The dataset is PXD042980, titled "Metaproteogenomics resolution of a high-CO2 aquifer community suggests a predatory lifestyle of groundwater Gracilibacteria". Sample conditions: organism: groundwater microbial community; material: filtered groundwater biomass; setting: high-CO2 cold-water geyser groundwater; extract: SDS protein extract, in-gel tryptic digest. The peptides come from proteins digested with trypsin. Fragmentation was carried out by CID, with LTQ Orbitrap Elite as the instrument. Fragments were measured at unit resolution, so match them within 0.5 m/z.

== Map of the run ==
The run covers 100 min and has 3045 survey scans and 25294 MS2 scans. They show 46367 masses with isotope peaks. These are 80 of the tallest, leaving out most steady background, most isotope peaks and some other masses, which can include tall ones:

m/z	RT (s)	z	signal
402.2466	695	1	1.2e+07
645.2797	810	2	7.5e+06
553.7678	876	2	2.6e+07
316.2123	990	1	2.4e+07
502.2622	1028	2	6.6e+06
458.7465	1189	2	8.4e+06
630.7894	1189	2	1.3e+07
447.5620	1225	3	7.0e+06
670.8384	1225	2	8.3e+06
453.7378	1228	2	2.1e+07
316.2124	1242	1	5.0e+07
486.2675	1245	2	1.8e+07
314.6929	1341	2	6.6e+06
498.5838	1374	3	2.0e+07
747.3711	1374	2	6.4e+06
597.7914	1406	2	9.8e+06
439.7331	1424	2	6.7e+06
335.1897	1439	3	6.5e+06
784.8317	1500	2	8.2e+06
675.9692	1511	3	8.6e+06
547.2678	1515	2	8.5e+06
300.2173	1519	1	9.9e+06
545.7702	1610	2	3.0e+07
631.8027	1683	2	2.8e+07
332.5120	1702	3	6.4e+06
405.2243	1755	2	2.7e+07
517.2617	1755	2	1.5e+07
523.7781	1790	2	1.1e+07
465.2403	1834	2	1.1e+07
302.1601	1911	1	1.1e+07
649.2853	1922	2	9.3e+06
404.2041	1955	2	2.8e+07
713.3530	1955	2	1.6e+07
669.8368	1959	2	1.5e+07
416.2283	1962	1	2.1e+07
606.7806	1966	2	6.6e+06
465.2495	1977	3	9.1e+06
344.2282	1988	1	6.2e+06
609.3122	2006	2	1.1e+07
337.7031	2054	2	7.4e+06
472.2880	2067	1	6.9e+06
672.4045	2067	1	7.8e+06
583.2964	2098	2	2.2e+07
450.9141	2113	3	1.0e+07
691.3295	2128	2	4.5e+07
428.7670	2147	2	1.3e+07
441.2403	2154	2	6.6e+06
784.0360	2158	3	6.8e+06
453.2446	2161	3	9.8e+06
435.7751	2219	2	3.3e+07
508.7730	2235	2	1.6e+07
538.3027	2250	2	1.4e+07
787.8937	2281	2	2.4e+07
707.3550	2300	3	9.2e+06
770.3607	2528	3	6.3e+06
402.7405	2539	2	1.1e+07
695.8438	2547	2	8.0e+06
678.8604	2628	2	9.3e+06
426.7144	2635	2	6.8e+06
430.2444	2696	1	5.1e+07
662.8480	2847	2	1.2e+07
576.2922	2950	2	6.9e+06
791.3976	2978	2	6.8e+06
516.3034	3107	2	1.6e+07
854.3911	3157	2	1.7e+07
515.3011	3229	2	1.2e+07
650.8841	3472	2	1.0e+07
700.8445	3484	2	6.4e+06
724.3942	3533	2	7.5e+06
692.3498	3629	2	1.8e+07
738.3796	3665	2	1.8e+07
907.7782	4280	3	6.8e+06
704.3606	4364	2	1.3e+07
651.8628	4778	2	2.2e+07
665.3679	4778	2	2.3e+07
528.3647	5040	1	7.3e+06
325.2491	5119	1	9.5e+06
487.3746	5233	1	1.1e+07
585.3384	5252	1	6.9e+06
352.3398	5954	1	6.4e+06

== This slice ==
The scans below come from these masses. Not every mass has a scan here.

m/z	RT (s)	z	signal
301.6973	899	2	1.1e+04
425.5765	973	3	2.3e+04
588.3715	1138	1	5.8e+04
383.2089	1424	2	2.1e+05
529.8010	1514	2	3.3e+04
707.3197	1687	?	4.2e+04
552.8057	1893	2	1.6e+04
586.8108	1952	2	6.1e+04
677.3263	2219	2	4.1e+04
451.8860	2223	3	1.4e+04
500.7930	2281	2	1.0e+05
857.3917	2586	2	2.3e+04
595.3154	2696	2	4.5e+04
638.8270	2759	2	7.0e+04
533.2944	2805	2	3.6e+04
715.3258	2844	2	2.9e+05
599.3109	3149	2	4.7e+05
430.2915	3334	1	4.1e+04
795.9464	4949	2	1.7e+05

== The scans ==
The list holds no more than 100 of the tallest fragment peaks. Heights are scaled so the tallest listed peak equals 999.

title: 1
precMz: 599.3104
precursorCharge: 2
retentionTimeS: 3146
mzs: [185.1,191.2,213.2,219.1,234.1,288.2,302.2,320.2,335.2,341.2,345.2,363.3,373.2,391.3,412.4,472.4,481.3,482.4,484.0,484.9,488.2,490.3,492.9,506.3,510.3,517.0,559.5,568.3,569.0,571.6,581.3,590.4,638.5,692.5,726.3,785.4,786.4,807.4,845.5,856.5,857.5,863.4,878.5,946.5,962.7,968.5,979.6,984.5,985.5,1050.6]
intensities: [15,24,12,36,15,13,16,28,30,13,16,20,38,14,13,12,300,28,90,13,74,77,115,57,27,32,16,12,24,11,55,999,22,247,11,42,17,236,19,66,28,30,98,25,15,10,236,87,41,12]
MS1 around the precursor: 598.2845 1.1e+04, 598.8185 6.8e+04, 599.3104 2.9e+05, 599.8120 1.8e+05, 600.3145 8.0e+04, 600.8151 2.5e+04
Shortlist: unassigned

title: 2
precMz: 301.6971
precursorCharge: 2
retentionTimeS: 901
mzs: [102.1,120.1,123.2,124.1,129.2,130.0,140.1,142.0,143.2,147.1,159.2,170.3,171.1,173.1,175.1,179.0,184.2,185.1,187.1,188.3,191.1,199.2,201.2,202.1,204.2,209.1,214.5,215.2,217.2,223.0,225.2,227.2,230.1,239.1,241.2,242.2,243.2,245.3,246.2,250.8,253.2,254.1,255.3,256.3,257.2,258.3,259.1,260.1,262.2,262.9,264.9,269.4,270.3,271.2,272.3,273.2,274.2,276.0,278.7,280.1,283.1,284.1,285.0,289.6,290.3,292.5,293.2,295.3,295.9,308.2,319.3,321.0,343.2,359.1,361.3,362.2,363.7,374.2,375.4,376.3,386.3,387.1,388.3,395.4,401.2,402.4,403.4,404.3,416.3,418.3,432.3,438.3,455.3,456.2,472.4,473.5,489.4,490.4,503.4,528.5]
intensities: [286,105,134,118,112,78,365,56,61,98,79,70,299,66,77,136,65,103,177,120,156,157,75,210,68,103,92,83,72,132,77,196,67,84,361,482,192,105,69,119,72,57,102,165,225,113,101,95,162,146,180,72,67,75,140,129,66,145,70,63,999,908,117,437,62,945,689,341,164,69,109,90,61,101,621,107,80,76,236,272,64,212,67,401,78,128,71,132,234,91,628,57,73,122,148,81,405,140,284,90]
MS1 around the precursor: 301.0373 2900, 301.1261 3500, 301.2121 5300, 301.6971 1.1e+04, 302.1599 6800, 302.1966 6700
Shortlist: not identified

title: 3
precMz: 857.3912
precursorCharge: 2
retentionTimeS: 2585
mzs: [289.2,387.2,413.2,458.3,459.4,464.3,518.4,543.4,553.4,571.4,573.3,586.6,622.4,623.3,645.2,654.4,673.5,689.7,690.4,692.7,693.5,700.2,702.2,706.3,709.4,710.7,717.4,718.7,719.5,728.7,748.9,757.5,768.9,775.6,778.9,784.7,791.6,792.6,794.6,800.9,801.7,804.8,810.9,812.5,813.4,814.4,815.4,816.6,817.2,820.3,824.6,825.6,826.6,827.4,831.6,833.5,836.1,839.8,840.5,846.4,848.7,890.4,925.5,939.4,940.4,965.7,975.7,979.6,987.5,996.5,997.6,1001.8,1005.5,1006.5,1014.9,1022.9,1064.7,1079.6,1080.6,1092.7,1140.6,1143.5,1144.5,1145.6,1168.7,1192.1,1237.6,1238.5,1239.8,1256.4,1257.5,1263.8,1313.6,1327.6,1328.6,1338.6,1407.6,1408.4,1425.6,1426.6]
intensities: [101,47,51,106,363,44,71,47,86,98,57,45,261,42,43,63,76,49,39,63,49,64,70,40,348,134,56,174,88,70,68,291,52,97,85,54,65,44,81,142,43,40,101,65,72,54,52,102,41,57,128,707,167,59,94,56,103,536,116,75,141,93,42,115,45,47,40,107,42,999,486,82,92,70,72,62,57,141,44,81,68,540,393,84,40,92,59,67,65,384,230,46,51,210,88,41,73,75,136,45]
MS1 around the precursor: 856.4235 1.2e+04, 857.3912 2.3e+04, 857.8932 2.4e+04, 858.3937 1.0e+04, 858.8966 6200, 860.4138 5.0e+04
Shortlist:
1. LSGEALM[Oxidation]GDDSYGINR (confidence 99%)
What each peak is: 289.2 (y2), 387.2 (b4), 458.3 (b5), 459.4 (y4), 543.4 (a6), 553.4 (b6-H2O), 571.4 (b6), 622.4 (y5), 623.3 (y5 13C), 709.4 (y6), 757.5 (y14++ or b8-H2O), 800.9 (y15++), 824.6 (y7), 848.7 (precursor-H2O++), 890.4 (b9), 939.4 (y8), 940.4 (y8 13C), 987.5 (b10-H2O), 996.5 (y9), 997.6 (y9 13C), 1005.5 (b10), 1006.5 (b10 13C), 1143.5 (y10), 1144.5 (y10 13C), 1237.6 (b12-H2O), 1327.6 (y12), 1328.6 (y12 13C), 1425.6 (b14), 1426.6 (b14 13C)

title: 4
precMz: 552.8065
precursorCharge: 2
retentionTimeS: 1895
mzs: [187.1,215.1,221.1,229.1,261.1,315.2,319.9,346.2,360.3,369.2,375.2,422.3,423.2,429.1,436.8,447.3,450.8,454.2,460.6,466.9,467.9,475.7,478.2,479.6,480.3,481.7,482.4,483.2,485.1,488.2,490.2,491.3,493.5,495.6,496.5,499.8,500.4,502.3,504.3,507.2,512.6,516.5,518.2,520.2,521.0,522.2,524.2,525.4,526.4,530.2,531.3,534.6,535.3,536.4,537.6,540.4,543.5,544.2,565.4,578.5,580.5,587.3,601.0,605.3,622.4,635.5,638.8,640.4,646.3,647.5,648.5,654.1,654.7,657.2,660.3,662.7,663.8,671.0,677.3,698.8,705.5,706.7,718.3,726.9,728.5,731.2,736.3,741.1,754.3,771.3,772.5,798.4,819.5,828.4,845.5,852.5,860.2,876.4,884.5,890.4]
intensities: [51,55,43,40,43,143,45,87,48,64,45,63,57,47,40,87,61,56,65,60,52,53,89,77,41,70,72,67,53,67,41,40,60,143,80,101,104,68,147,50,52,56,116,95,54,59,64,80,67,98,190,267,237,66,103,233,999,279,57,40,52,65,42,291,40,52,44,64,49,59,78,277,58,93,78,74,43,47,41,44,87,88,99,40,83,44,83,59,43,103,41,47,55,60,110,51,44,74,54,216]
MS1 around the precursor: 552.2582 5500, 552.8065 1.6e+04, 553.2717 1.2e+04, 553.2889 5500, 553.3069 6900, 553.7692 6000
Shortlist:
1. TLATLSATGNR (confidence 99%)
What each peak is: 187.1 (a2), 215.1 (b2), 346.2 (y3), 369.2 (b4-H2O), 447.3 (y4), 482.4 (b5-H2O), 500.4 (b5), 518.2 (y5), 543.5 (precursor-H2O++), 605.3 (y6), 640.4 (b7-H2O), 718.3 (y7), 798.4 (b9-H2O), 819.5 (y8), 890.4 (y9)

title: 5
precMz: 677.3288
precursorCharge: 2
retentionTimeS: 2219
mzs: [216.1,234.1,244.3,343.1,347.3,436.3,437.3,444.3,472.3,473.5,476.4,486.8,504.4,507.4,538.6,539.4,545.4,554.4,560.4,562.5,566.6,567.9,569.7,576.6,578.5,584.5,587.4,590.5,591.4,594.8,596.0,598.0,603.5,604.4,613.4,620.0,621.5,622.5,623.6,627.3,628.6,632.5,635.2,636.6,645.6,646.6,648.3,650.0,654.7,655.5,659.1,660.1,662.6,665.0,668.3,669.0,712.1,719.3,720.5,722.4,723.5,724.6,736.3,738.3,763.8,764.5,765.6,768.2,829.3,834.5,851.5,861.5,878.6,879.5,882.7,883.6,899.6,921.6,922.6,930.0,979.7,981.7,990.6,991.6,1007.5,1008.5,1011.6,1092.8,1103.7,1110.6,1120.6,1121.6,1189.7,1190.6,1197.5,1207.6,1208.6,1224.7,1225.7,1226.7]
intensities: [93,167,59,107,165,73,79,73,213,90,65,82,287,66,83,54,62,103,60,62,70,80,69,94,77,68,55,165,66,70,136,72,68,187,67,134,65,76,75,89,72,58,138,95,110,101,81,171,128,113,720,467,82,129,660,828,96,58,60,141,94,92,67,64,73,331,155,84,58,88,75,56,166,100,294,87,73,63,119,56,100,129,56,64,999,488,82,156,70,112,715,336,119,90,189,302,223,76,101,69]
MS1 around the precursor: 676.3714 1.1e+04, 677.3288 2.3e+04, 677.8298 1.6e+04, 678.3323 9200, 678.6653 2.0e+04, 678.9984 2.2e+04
Shortlist:
1. RWEYENELSK (confidence 90%)
What each peak is: 216.1 (y2-H2O), 234.1 (y2), 343.1 (b2), 347.3 (y3), 444.3 (a3), 472.3 (b3), 476.4 (y4), 590.5 (y5), 591.4 (y5 13C), 635.2 (b4), 668.3 (precursor-H2O++), 764.5 (b5), 765.6 (b5 13C), 861.5 (b6-NH3), 878.6 (b6), 879.5 (b6 13C), 882.7 (y7), 883.6 (y7 13C), 1007.5 (b7), 1008.5 (b7 13C), 1011.6 (y8), 1103.7 (b8-NH3), 1120.6 (b8), 1121.6 (b8 13C), 1189.7 (b9-H2O), 1197.5 (y9), 1207.6 (b9), 1208.6 (b9 13C)

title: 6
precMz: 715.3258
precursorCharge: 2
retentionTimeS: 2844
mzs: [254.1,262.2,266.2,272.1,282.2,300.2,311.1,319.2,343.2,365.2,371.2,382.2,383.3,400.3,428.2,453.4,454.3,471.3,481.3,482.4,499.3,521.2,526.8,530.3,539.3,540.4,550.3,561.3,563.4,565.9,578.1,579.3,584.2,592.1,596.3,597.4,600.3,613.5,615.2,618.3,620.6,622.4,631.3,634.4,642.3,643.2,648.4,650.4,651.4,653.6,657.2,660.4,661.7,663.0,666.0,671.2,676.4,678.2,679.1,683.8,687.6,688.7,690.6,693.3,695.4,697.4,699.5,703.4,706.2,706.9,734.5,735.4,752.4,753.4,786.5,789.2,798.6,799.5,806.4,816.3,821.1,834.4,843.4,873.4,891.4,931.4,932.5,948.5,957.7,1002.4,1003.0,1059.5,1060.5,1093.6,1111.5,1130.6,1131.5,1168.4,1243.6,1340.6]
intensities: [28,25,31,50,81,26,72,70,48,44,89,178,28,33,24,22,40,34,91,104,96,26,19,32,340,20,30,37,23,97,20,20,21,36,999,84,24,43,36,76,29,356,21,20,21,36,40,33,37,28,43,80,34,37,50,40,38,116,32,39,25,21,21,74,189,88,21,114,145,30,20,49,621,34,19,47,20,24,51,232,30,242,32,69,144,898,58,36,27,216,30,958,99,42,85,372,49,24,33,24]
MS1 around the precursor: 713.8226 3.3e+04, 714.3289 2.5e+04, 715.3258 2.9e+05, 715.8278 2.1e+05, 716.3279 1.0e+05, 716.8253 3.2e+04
Shortlist: not identified

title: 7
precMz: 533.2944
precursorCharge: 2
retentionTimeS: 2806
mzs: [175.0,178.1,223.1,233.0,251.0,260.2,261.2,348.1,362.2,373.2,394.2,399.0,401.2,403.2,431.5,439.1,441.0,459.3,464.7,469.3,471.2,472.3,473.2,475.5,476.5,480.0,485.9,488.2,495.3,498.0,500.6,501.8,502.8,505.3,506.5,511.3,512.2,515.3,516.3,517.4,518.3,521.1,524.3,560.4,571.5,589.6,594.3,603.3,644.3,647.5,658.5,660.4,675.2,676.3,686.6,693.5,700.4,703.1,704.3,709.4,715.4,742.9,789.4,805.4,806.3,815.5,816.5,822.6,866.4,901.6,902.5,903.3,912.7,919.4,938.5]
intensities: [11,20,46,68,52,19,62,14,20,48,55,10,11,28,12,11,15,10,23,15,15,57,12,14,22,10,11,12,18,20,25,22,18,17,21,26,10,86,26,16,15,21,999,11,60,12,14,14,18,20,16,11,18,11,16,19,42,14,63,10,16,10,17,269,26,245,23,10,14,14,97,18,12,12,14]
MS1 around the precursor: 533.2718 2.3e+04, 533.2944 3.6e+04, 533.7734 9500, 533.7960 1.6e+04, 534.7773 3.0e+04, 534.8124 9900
Shortlist:
1. YSDEVVILK (confidence 50%)
2. YSDEVVIIK (confidence 50%)
Mass alone cannot separate the I and L versions.
What each peak is (first sequence): 223.1 (a2), 233.0 (b2-H2O), 251.0 (b2), 373.2 (y3), 472.3 (y4), 473.2 (y4 13C), 524.3 (precursor-H2O++), 571.5 (y5), 700.4 (y6), 815.5 (y7), 816.5 (y7 13C), 902.5 (y8), 903.3 (y8 13C)

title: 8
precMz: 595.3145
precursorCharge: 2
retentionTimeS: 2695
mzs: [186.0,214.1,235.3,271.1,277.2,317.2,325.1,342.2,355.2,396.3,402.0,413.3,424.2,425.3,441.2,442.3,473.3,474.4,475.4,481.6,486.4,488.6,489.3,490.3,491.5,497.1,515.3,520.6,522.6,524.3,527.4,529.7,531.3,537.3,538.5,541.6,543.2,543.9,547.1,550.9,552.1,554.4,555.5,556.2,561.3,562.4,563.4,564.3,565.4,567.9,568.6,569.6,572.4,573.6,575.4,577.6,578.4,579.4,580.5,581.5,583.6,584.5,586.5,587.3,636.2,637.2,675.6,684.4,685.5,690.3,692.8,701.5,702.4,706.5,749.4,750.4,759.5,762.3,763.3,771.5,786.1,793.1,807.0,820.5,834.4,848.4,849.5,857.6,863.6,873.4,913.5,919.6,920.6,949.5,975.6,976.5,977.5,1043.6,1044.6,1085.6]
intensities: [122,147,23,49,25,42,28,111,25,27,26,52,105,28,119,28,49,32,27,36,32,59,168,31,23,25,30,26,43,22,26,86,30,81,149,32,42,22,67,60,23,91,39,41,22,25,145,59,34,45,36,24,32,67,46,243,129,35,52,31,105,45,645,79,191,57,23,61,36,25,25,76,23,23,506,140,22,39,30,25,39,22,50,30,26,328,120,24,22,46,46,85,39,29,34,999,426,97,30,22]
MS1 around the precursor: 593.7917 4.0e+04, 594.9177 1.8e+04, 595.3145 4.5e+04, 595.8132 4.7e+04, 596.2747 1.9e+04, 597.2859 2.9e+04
Shortlist:
1. NVGAVLM[Oxidation]GDGLK (confidence 99%)
What each peak is: 214.1 (b2), 271.1 (b3), 317.2 (y3), 342.2 (b4), 413.3 (a5), 424.2 (b5-NH3), 425.3 (b5-NH3 13C), 441.2 (b5), 442.3 (b5 13C), 489.3 (y5), 490.3 (y5 13C), 537.3 (b6-NH3), 538.5 (y11++), 554.4 (b6), 555.5 (b6 13C), 586.5 (precursor-H2O++), 636.2 (y6), 637.2 (y6 13C), 684.4 (b7-NH3), 749.4 (y7), 750.4 (y7 13C), 848.4 (y8), 849.5 (y8 13C), 873.4 (b9), 913.5 (b10-NH3), 919.6 (y9), 920.6 (y9 13C), 976.5 (y10), 977.5 (y10 13C), 1043.6 (b11), 1044.6 (b11 13C)

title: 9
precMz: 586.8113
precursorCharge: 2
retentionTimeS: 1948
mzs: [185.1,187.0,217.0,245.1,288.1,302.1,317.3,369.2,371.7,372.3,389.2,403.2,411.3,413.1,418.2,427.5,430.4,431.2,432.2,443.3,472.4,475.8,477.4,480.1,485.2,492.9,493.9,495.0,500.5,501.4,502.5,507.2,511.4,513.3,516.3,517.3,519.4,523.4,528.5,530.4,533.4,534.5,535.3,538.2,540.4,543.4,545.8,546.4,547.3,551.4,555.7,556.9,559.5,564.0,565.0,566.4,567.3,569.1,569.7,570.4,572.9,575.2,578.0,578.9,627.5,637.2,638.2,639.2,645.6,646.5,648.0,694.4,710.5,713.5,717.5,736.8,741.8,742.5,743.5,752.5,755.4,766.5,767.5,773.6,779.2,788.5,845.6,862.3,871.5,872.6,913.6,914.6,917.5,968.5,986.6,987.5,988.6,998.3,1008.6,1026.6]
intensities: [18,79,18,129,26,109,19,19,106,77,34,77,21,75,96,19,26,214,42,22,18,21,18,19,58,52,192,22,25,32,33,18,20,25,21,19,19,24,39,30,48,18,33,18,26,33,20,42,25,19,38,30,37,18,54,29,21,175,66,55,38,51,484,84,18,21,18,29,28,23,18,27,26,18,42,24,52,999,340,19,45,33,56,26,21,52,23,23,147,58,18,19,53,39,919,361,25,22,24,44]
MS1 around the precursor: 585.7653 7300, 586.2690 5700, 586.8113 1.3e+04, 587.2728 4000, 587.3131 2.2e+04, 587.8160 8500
Shortlist:
1. SVDQ[Deamidated]PVQTGLK (confidence 99%)
What each peak is: 187.0 (b2), 302.1 (b3), 371.7 (y7++), 403.2 (a4), 413.1 (b4-H2O), 418.2 (y4), 431.2 (b4), 432.2 (b4 13C), 493.9 (y9++), 546.4 (y5), 578.0 (precursor-H2O++), 742.5 (y7), 743.5 (y7 13C), 755.4 (b7), 871.5 (y8), 872.6 (y8 13C), 968.5 (y9-H2O), 986.6 (y9), 987.5 (y9 13C), 1026.6 (b10)

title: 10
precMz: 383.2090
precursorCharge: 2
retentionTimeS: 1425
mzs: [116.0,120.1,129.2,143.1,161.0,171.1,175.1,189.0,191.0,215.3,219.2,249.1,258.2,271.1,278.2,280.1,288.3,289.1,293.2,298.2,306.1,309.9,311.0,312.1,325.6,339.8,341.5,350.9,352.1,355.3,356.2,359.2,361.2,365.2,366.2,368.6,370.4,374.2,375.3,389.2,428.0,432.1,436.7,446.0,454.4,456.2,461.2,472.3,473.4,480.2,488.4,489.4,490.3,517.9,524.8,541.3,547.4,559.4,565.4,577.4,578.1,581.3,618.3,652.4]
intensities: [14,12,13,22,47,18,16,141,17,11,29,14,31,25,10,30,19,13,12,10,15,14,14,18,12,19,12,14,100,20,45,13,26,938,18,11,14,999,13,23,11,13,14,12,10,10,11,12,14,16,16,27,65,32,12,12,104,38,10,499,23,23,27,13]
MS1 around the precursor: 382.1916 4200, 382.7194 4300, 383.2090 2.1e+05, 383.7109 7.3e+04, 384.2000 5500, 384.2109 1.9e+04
Shortlist: no confident match

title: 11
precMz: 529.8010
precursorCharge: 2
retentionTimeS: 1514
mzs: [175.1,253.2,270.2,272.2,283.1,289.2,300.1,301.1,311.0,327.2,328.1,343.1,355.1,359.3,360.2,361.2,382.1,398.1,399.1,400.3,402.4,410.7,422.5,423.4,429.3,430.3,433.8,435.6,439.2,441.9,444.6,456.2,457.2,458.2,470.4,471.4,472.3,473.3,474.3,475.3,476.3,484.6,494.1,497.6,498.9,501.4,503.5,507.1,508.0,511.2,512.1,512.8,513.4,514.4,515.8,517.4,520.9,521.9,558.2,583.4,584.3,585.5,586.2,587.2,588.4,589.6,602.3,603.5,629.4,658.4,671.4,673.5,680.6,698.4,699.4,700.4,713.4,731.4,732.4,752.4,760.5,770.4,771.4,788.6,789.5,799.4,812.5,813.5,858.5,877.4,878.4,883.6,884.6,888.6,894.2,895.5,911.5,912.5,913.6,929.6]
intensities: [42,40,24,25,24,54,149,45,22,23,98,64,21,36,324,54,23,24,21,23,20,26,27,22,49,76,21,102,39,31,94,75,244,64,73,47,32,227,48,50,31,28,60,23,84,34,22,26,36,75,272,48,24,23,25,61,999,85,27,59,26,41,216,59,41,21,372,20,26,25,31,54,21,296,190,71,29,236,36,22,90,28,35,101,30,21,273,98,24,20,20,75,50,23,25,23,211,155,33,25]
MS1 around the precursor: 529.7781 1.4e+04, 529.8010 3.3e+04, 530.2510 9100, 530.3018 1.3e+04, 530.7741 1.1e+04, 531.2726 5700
Shortlist:
1. AVQSATAAALR (confidence 99%)
What each peak is: 175.1 (y1), 359.3 (y3), 430.3 (y4), 439.2 (b5-H2O), 444.6 (y9++), 457.2 (b5), 458.2 (b5 13C), 501.4 (y5), 520.9 (precursor-H2O++), 558.2 (b6), 602.3 (y6), 603.5 (y6 13C), 629.4 (b7), 673.5 (y7), 760.5 (y8), 771.4 (b9)

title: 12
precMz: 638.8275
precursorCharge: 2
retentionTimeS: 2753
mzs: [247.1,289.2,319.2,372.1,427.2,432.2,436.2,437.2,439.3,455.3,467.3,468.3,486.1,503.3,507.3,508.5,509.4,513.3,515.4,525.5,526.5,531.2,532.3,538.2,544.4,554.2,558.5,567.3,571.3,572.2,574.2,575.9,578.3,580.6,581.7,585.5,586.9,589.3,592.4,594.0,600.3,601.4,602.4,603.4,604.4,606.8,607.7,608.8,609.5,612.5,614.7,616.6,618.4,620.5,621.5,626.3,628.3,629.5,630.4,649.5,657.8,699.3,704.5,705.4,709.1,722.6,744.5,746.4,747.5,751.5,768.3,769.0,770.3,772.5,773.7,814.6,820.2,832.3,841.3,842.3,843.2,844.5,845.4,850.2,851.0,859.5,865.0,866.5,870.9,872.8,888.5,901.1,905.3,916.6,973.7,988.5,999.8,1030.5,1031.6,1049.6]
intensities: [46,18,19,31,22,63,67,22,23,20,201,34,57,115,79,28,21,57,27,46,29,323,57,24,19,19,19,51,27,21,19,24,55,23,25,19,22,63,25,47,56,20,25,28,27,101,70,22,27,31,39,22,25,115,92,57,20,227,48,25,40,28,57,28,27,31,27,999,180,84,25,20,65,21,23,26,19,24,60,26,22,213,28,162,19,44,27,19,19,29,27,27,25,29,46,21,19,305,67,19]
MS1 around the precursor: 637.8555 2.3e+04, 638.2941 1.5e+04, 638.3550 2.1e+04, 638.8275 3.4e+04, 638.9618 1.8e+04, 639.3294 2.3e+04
Shortlist:
1. VM[Oxidation]GGGLPAAAFGGR (confidence 99%)
What each peak is: 247.1 (b2), 289.2 (y3), 436.2 (y4), 437.2 (y4 13C), 503.3 (a6), 507.3 (y5), 531.2 (b6), 532.3 (b6 13C), 578.3 (y6), 628.3 (b7), 699.3 (b8), 746.4 (y8), 747.5 (y8 13C), 770.3 (b9), 841.3 (b10), 842.3 (b10 13C), 859.5 (y9), 988.5 (b11), 1030.5 (y12), 1031.6 (y12 13C)

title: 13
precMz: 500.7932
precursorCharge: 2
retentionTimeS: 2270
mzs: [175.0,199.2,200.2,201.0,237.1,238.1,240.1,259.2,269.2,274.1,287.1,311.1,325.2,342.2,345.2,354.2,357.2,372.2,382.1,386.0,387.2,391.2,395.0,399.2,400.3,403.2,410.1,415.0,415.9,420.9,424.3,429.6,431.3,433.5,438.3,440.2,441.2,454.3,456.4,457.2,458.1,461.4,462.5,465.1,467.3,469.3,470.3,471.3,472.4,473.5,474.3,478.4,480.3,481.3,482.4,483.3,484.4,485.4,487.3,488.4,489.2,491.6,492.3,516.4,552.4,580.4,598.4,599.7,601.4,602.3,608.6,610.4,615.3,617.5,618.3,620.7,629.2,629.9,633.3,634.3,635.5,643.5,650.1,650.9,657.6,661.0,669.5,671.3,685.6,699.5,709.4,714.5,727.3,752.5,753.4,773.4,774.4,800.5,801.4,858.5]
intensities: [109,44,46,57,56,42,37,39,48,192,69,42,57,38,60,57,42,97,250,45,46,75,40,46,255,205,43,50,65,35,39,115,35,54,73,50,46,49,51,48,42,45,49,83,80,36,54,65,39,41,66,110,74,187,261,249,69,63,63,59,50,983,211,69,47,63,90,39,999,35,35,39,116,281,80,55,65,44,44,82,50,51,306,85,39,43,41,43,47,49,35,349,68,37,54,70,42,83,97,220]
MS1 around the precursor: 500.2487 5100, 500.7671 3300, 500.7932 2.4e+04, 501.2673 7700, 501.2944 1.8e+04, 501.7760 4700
Shortlist:
1. AAGSVVIEVR (confidence 99%)
What each peak is: 175.0 (y1), 200.2 (b3), 259.2 (a4), 269.2 (b4-H2O), 274.1 (y2), 287.1 (b4), 403.2 (y3), 467.3 (b6-H2O), 491.6 (precursor-H2O++), 580.4 (b7-H2O), 598.4 (b7), 615.3 (y5), 709.4 (b8-H2O), 714.5 (y6), 727.3 (b8), 801.4 (y7), 858.5 (y8)

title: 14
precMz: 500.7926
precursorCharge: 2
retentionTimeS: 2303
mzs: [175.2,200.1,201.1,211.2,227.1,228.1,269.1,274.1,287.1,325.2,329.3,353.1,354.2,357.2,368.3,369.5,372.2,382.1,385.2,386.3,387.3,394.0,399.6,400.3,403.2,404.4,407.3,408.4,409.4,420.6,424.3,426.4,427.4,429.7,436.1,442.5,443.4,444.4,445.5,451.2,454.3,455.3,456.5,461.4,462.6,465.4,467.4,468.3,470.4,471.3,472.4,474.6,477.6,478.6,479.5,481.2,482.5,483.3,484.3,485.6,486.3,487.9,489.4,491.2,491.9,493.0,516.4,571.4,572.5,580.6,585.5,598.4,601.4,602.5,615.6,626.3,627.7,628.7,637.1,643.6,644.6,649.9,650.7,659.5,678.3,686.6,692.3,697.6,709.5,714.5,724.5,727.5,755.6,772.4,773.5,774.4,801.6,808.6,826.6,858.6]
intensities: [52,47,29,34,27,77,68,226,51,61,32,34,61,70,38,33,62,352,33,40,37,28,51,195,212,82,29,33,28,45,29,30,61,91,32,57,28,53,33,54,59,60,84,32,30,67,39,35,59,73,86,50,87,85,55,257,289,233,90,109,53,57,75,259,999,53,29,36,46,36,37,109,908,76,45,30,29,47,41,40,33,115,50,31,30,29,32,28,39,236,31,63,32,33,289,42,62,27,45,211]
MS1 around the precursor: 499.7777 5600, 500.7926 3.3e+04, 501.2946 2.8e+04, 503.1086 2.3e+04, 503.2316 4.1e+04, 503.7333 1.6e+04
The same precursor as scan 13. The peaks in common include that scan's b7, b8, y1, y2, y3, y6, y7 and y8.
Shortlist:
1. AAGSVVIEVR (confidence 99%)
What each peak is: 175.2 (y1), 200.1 (b3), 269.1 (b4-H2O), 274.1 (y2), 287.1 (b4), 368.3 (b5-H2O), 403.2 (y3), 404.4 (y3 13C), 429.7 (y8++), 456.5 (y9-H2O++), 467.4 (b6-H2O), 491.9 (precursor-H2O++), 516.4 (y4), 598.4 (b7), 709.5 (b8-H2O), 714.5 (y6), 727.5 (b8), 801.6 (y7), 808.6 (b9-H2O), 826.6 (b9), 858.6 (y8)

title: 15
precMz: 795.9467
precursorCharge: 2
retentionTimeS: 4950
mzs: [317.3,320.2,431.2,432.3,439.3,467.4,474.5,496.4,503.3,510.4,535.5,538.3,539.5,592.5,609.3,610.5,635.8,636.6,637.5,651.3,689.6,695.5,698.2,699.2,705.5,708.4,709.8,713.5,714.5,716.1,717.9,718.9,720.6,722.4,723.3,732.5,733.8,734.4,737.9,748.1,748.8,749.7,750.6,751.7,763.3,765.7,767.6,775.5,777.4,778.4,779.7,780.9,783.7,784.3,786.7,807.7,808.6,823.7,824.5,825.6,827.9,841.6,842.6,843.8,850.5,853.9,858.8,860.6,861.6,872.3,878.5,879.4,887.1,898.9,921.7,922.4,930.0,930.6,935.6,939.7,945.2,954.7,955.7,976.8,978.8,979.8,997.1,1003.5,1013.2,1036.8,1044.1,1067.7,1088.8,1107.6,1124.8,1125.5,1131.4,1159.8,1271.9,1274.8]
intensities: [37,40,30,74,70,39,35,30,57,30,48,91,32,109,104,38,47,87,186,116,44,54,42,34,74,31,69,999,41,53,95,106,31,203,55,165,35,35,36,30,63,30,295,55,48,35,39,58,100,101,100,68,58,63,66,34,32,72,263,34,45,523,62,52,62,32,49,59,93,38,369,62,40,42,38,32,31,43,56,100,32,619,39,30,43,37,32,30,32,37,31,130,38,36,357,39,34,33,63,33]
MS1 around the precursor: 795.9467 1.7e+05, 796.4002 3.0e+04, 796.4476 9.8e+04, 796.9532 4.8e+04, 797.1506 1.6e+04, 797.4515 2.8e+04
Shortlist:
1. VGYFGLLQPLADGIK (confidence 99%)
What each peak is: 317.3 (y3), 320.2 (b3), 432.3 (y4), 439.3 (a4), 467.4 (b4), 496.4 (a5), 503.3 (y5), 636.6 (y12++), 637.5 (b6), 695.5 (y7-H2O), 713.5 (y7), 714.5 (y7 13C), 717.9 (y13++), 732.5 (b7-H2O), 750.6 (b7), 751.7 (b7 13C), 824.5 (y8-NH3), 825.6 (y8-NH3 13C), 841.6 (y8), 842.6 (y8 13C), 860.6 (b8-H2O), 861.6 (b8-NH3), 878.5 (b8), 879.4 (b8 13C), 954.7 (y9), 955.7 (y9 13C), 1067.7 (y10), 1088.8 (b10), 1124.8 (y11), 1159.8 (b11), 1274.8 (b12)

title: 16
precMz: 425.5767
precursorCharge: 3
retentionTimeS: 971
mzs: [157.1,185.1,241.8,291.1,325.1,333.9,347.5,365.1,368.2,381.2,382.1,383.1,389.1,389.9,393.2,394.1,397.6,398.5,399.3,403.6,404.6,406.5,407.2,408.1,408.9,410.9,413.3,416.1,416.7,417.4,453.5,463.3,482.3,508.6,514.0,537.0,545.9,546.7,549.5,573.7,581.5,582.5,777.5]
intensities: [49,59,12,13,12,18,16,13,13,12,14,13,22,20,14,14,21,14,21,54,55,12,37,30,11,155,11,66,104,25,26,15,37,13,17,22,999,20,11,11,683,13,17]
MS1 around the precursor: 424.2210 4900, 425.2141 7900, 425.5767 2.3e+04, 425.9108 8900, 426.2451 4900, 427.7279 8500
Shortlist:
1. IAGQKPVVTM[Oxidation]SK (confidence 99%)
What each peak is: 157.1 (a2), 185.1 (b2), 397.6 (b8++), 453.5 (y8++), 482.3 (y4), 537.0 (y10-H2O++), 545.9 (y10++), 581.5 (y5 or y11++)

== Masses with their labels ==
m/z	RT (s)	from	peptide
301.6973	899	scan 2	not assigned
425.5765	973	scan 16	IAGQKPVVTM[Oxidation]SK
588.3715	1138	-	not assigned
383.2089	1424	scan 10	not assigned
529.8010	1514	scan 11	AVQSATAAALR
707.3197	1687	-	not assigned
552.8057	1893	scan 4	TLATLSATGNR
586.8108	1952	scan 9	SVDQ[Deamidated]PVQTGLK
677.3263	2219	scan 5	RWEYENELSK
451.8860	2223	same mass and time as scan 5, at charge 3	RWEYENELSK
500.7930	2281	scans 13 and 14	AAGSVVIEVR
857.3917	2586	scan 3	LSGEALM[Oxidation]GDDSYGINR
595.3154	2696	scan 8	NVGAVLM[Oxidation]GDGLK
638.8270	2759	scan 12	VM[Oxidation]GGGLPAAAFGGR
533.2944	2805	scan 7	YSDEVVILK (I or L uncertain)
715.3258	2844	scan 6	not assigned
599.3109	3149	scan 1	not assigned
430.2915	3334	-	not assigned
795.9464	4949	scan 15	VGYFGLLQPLADGIK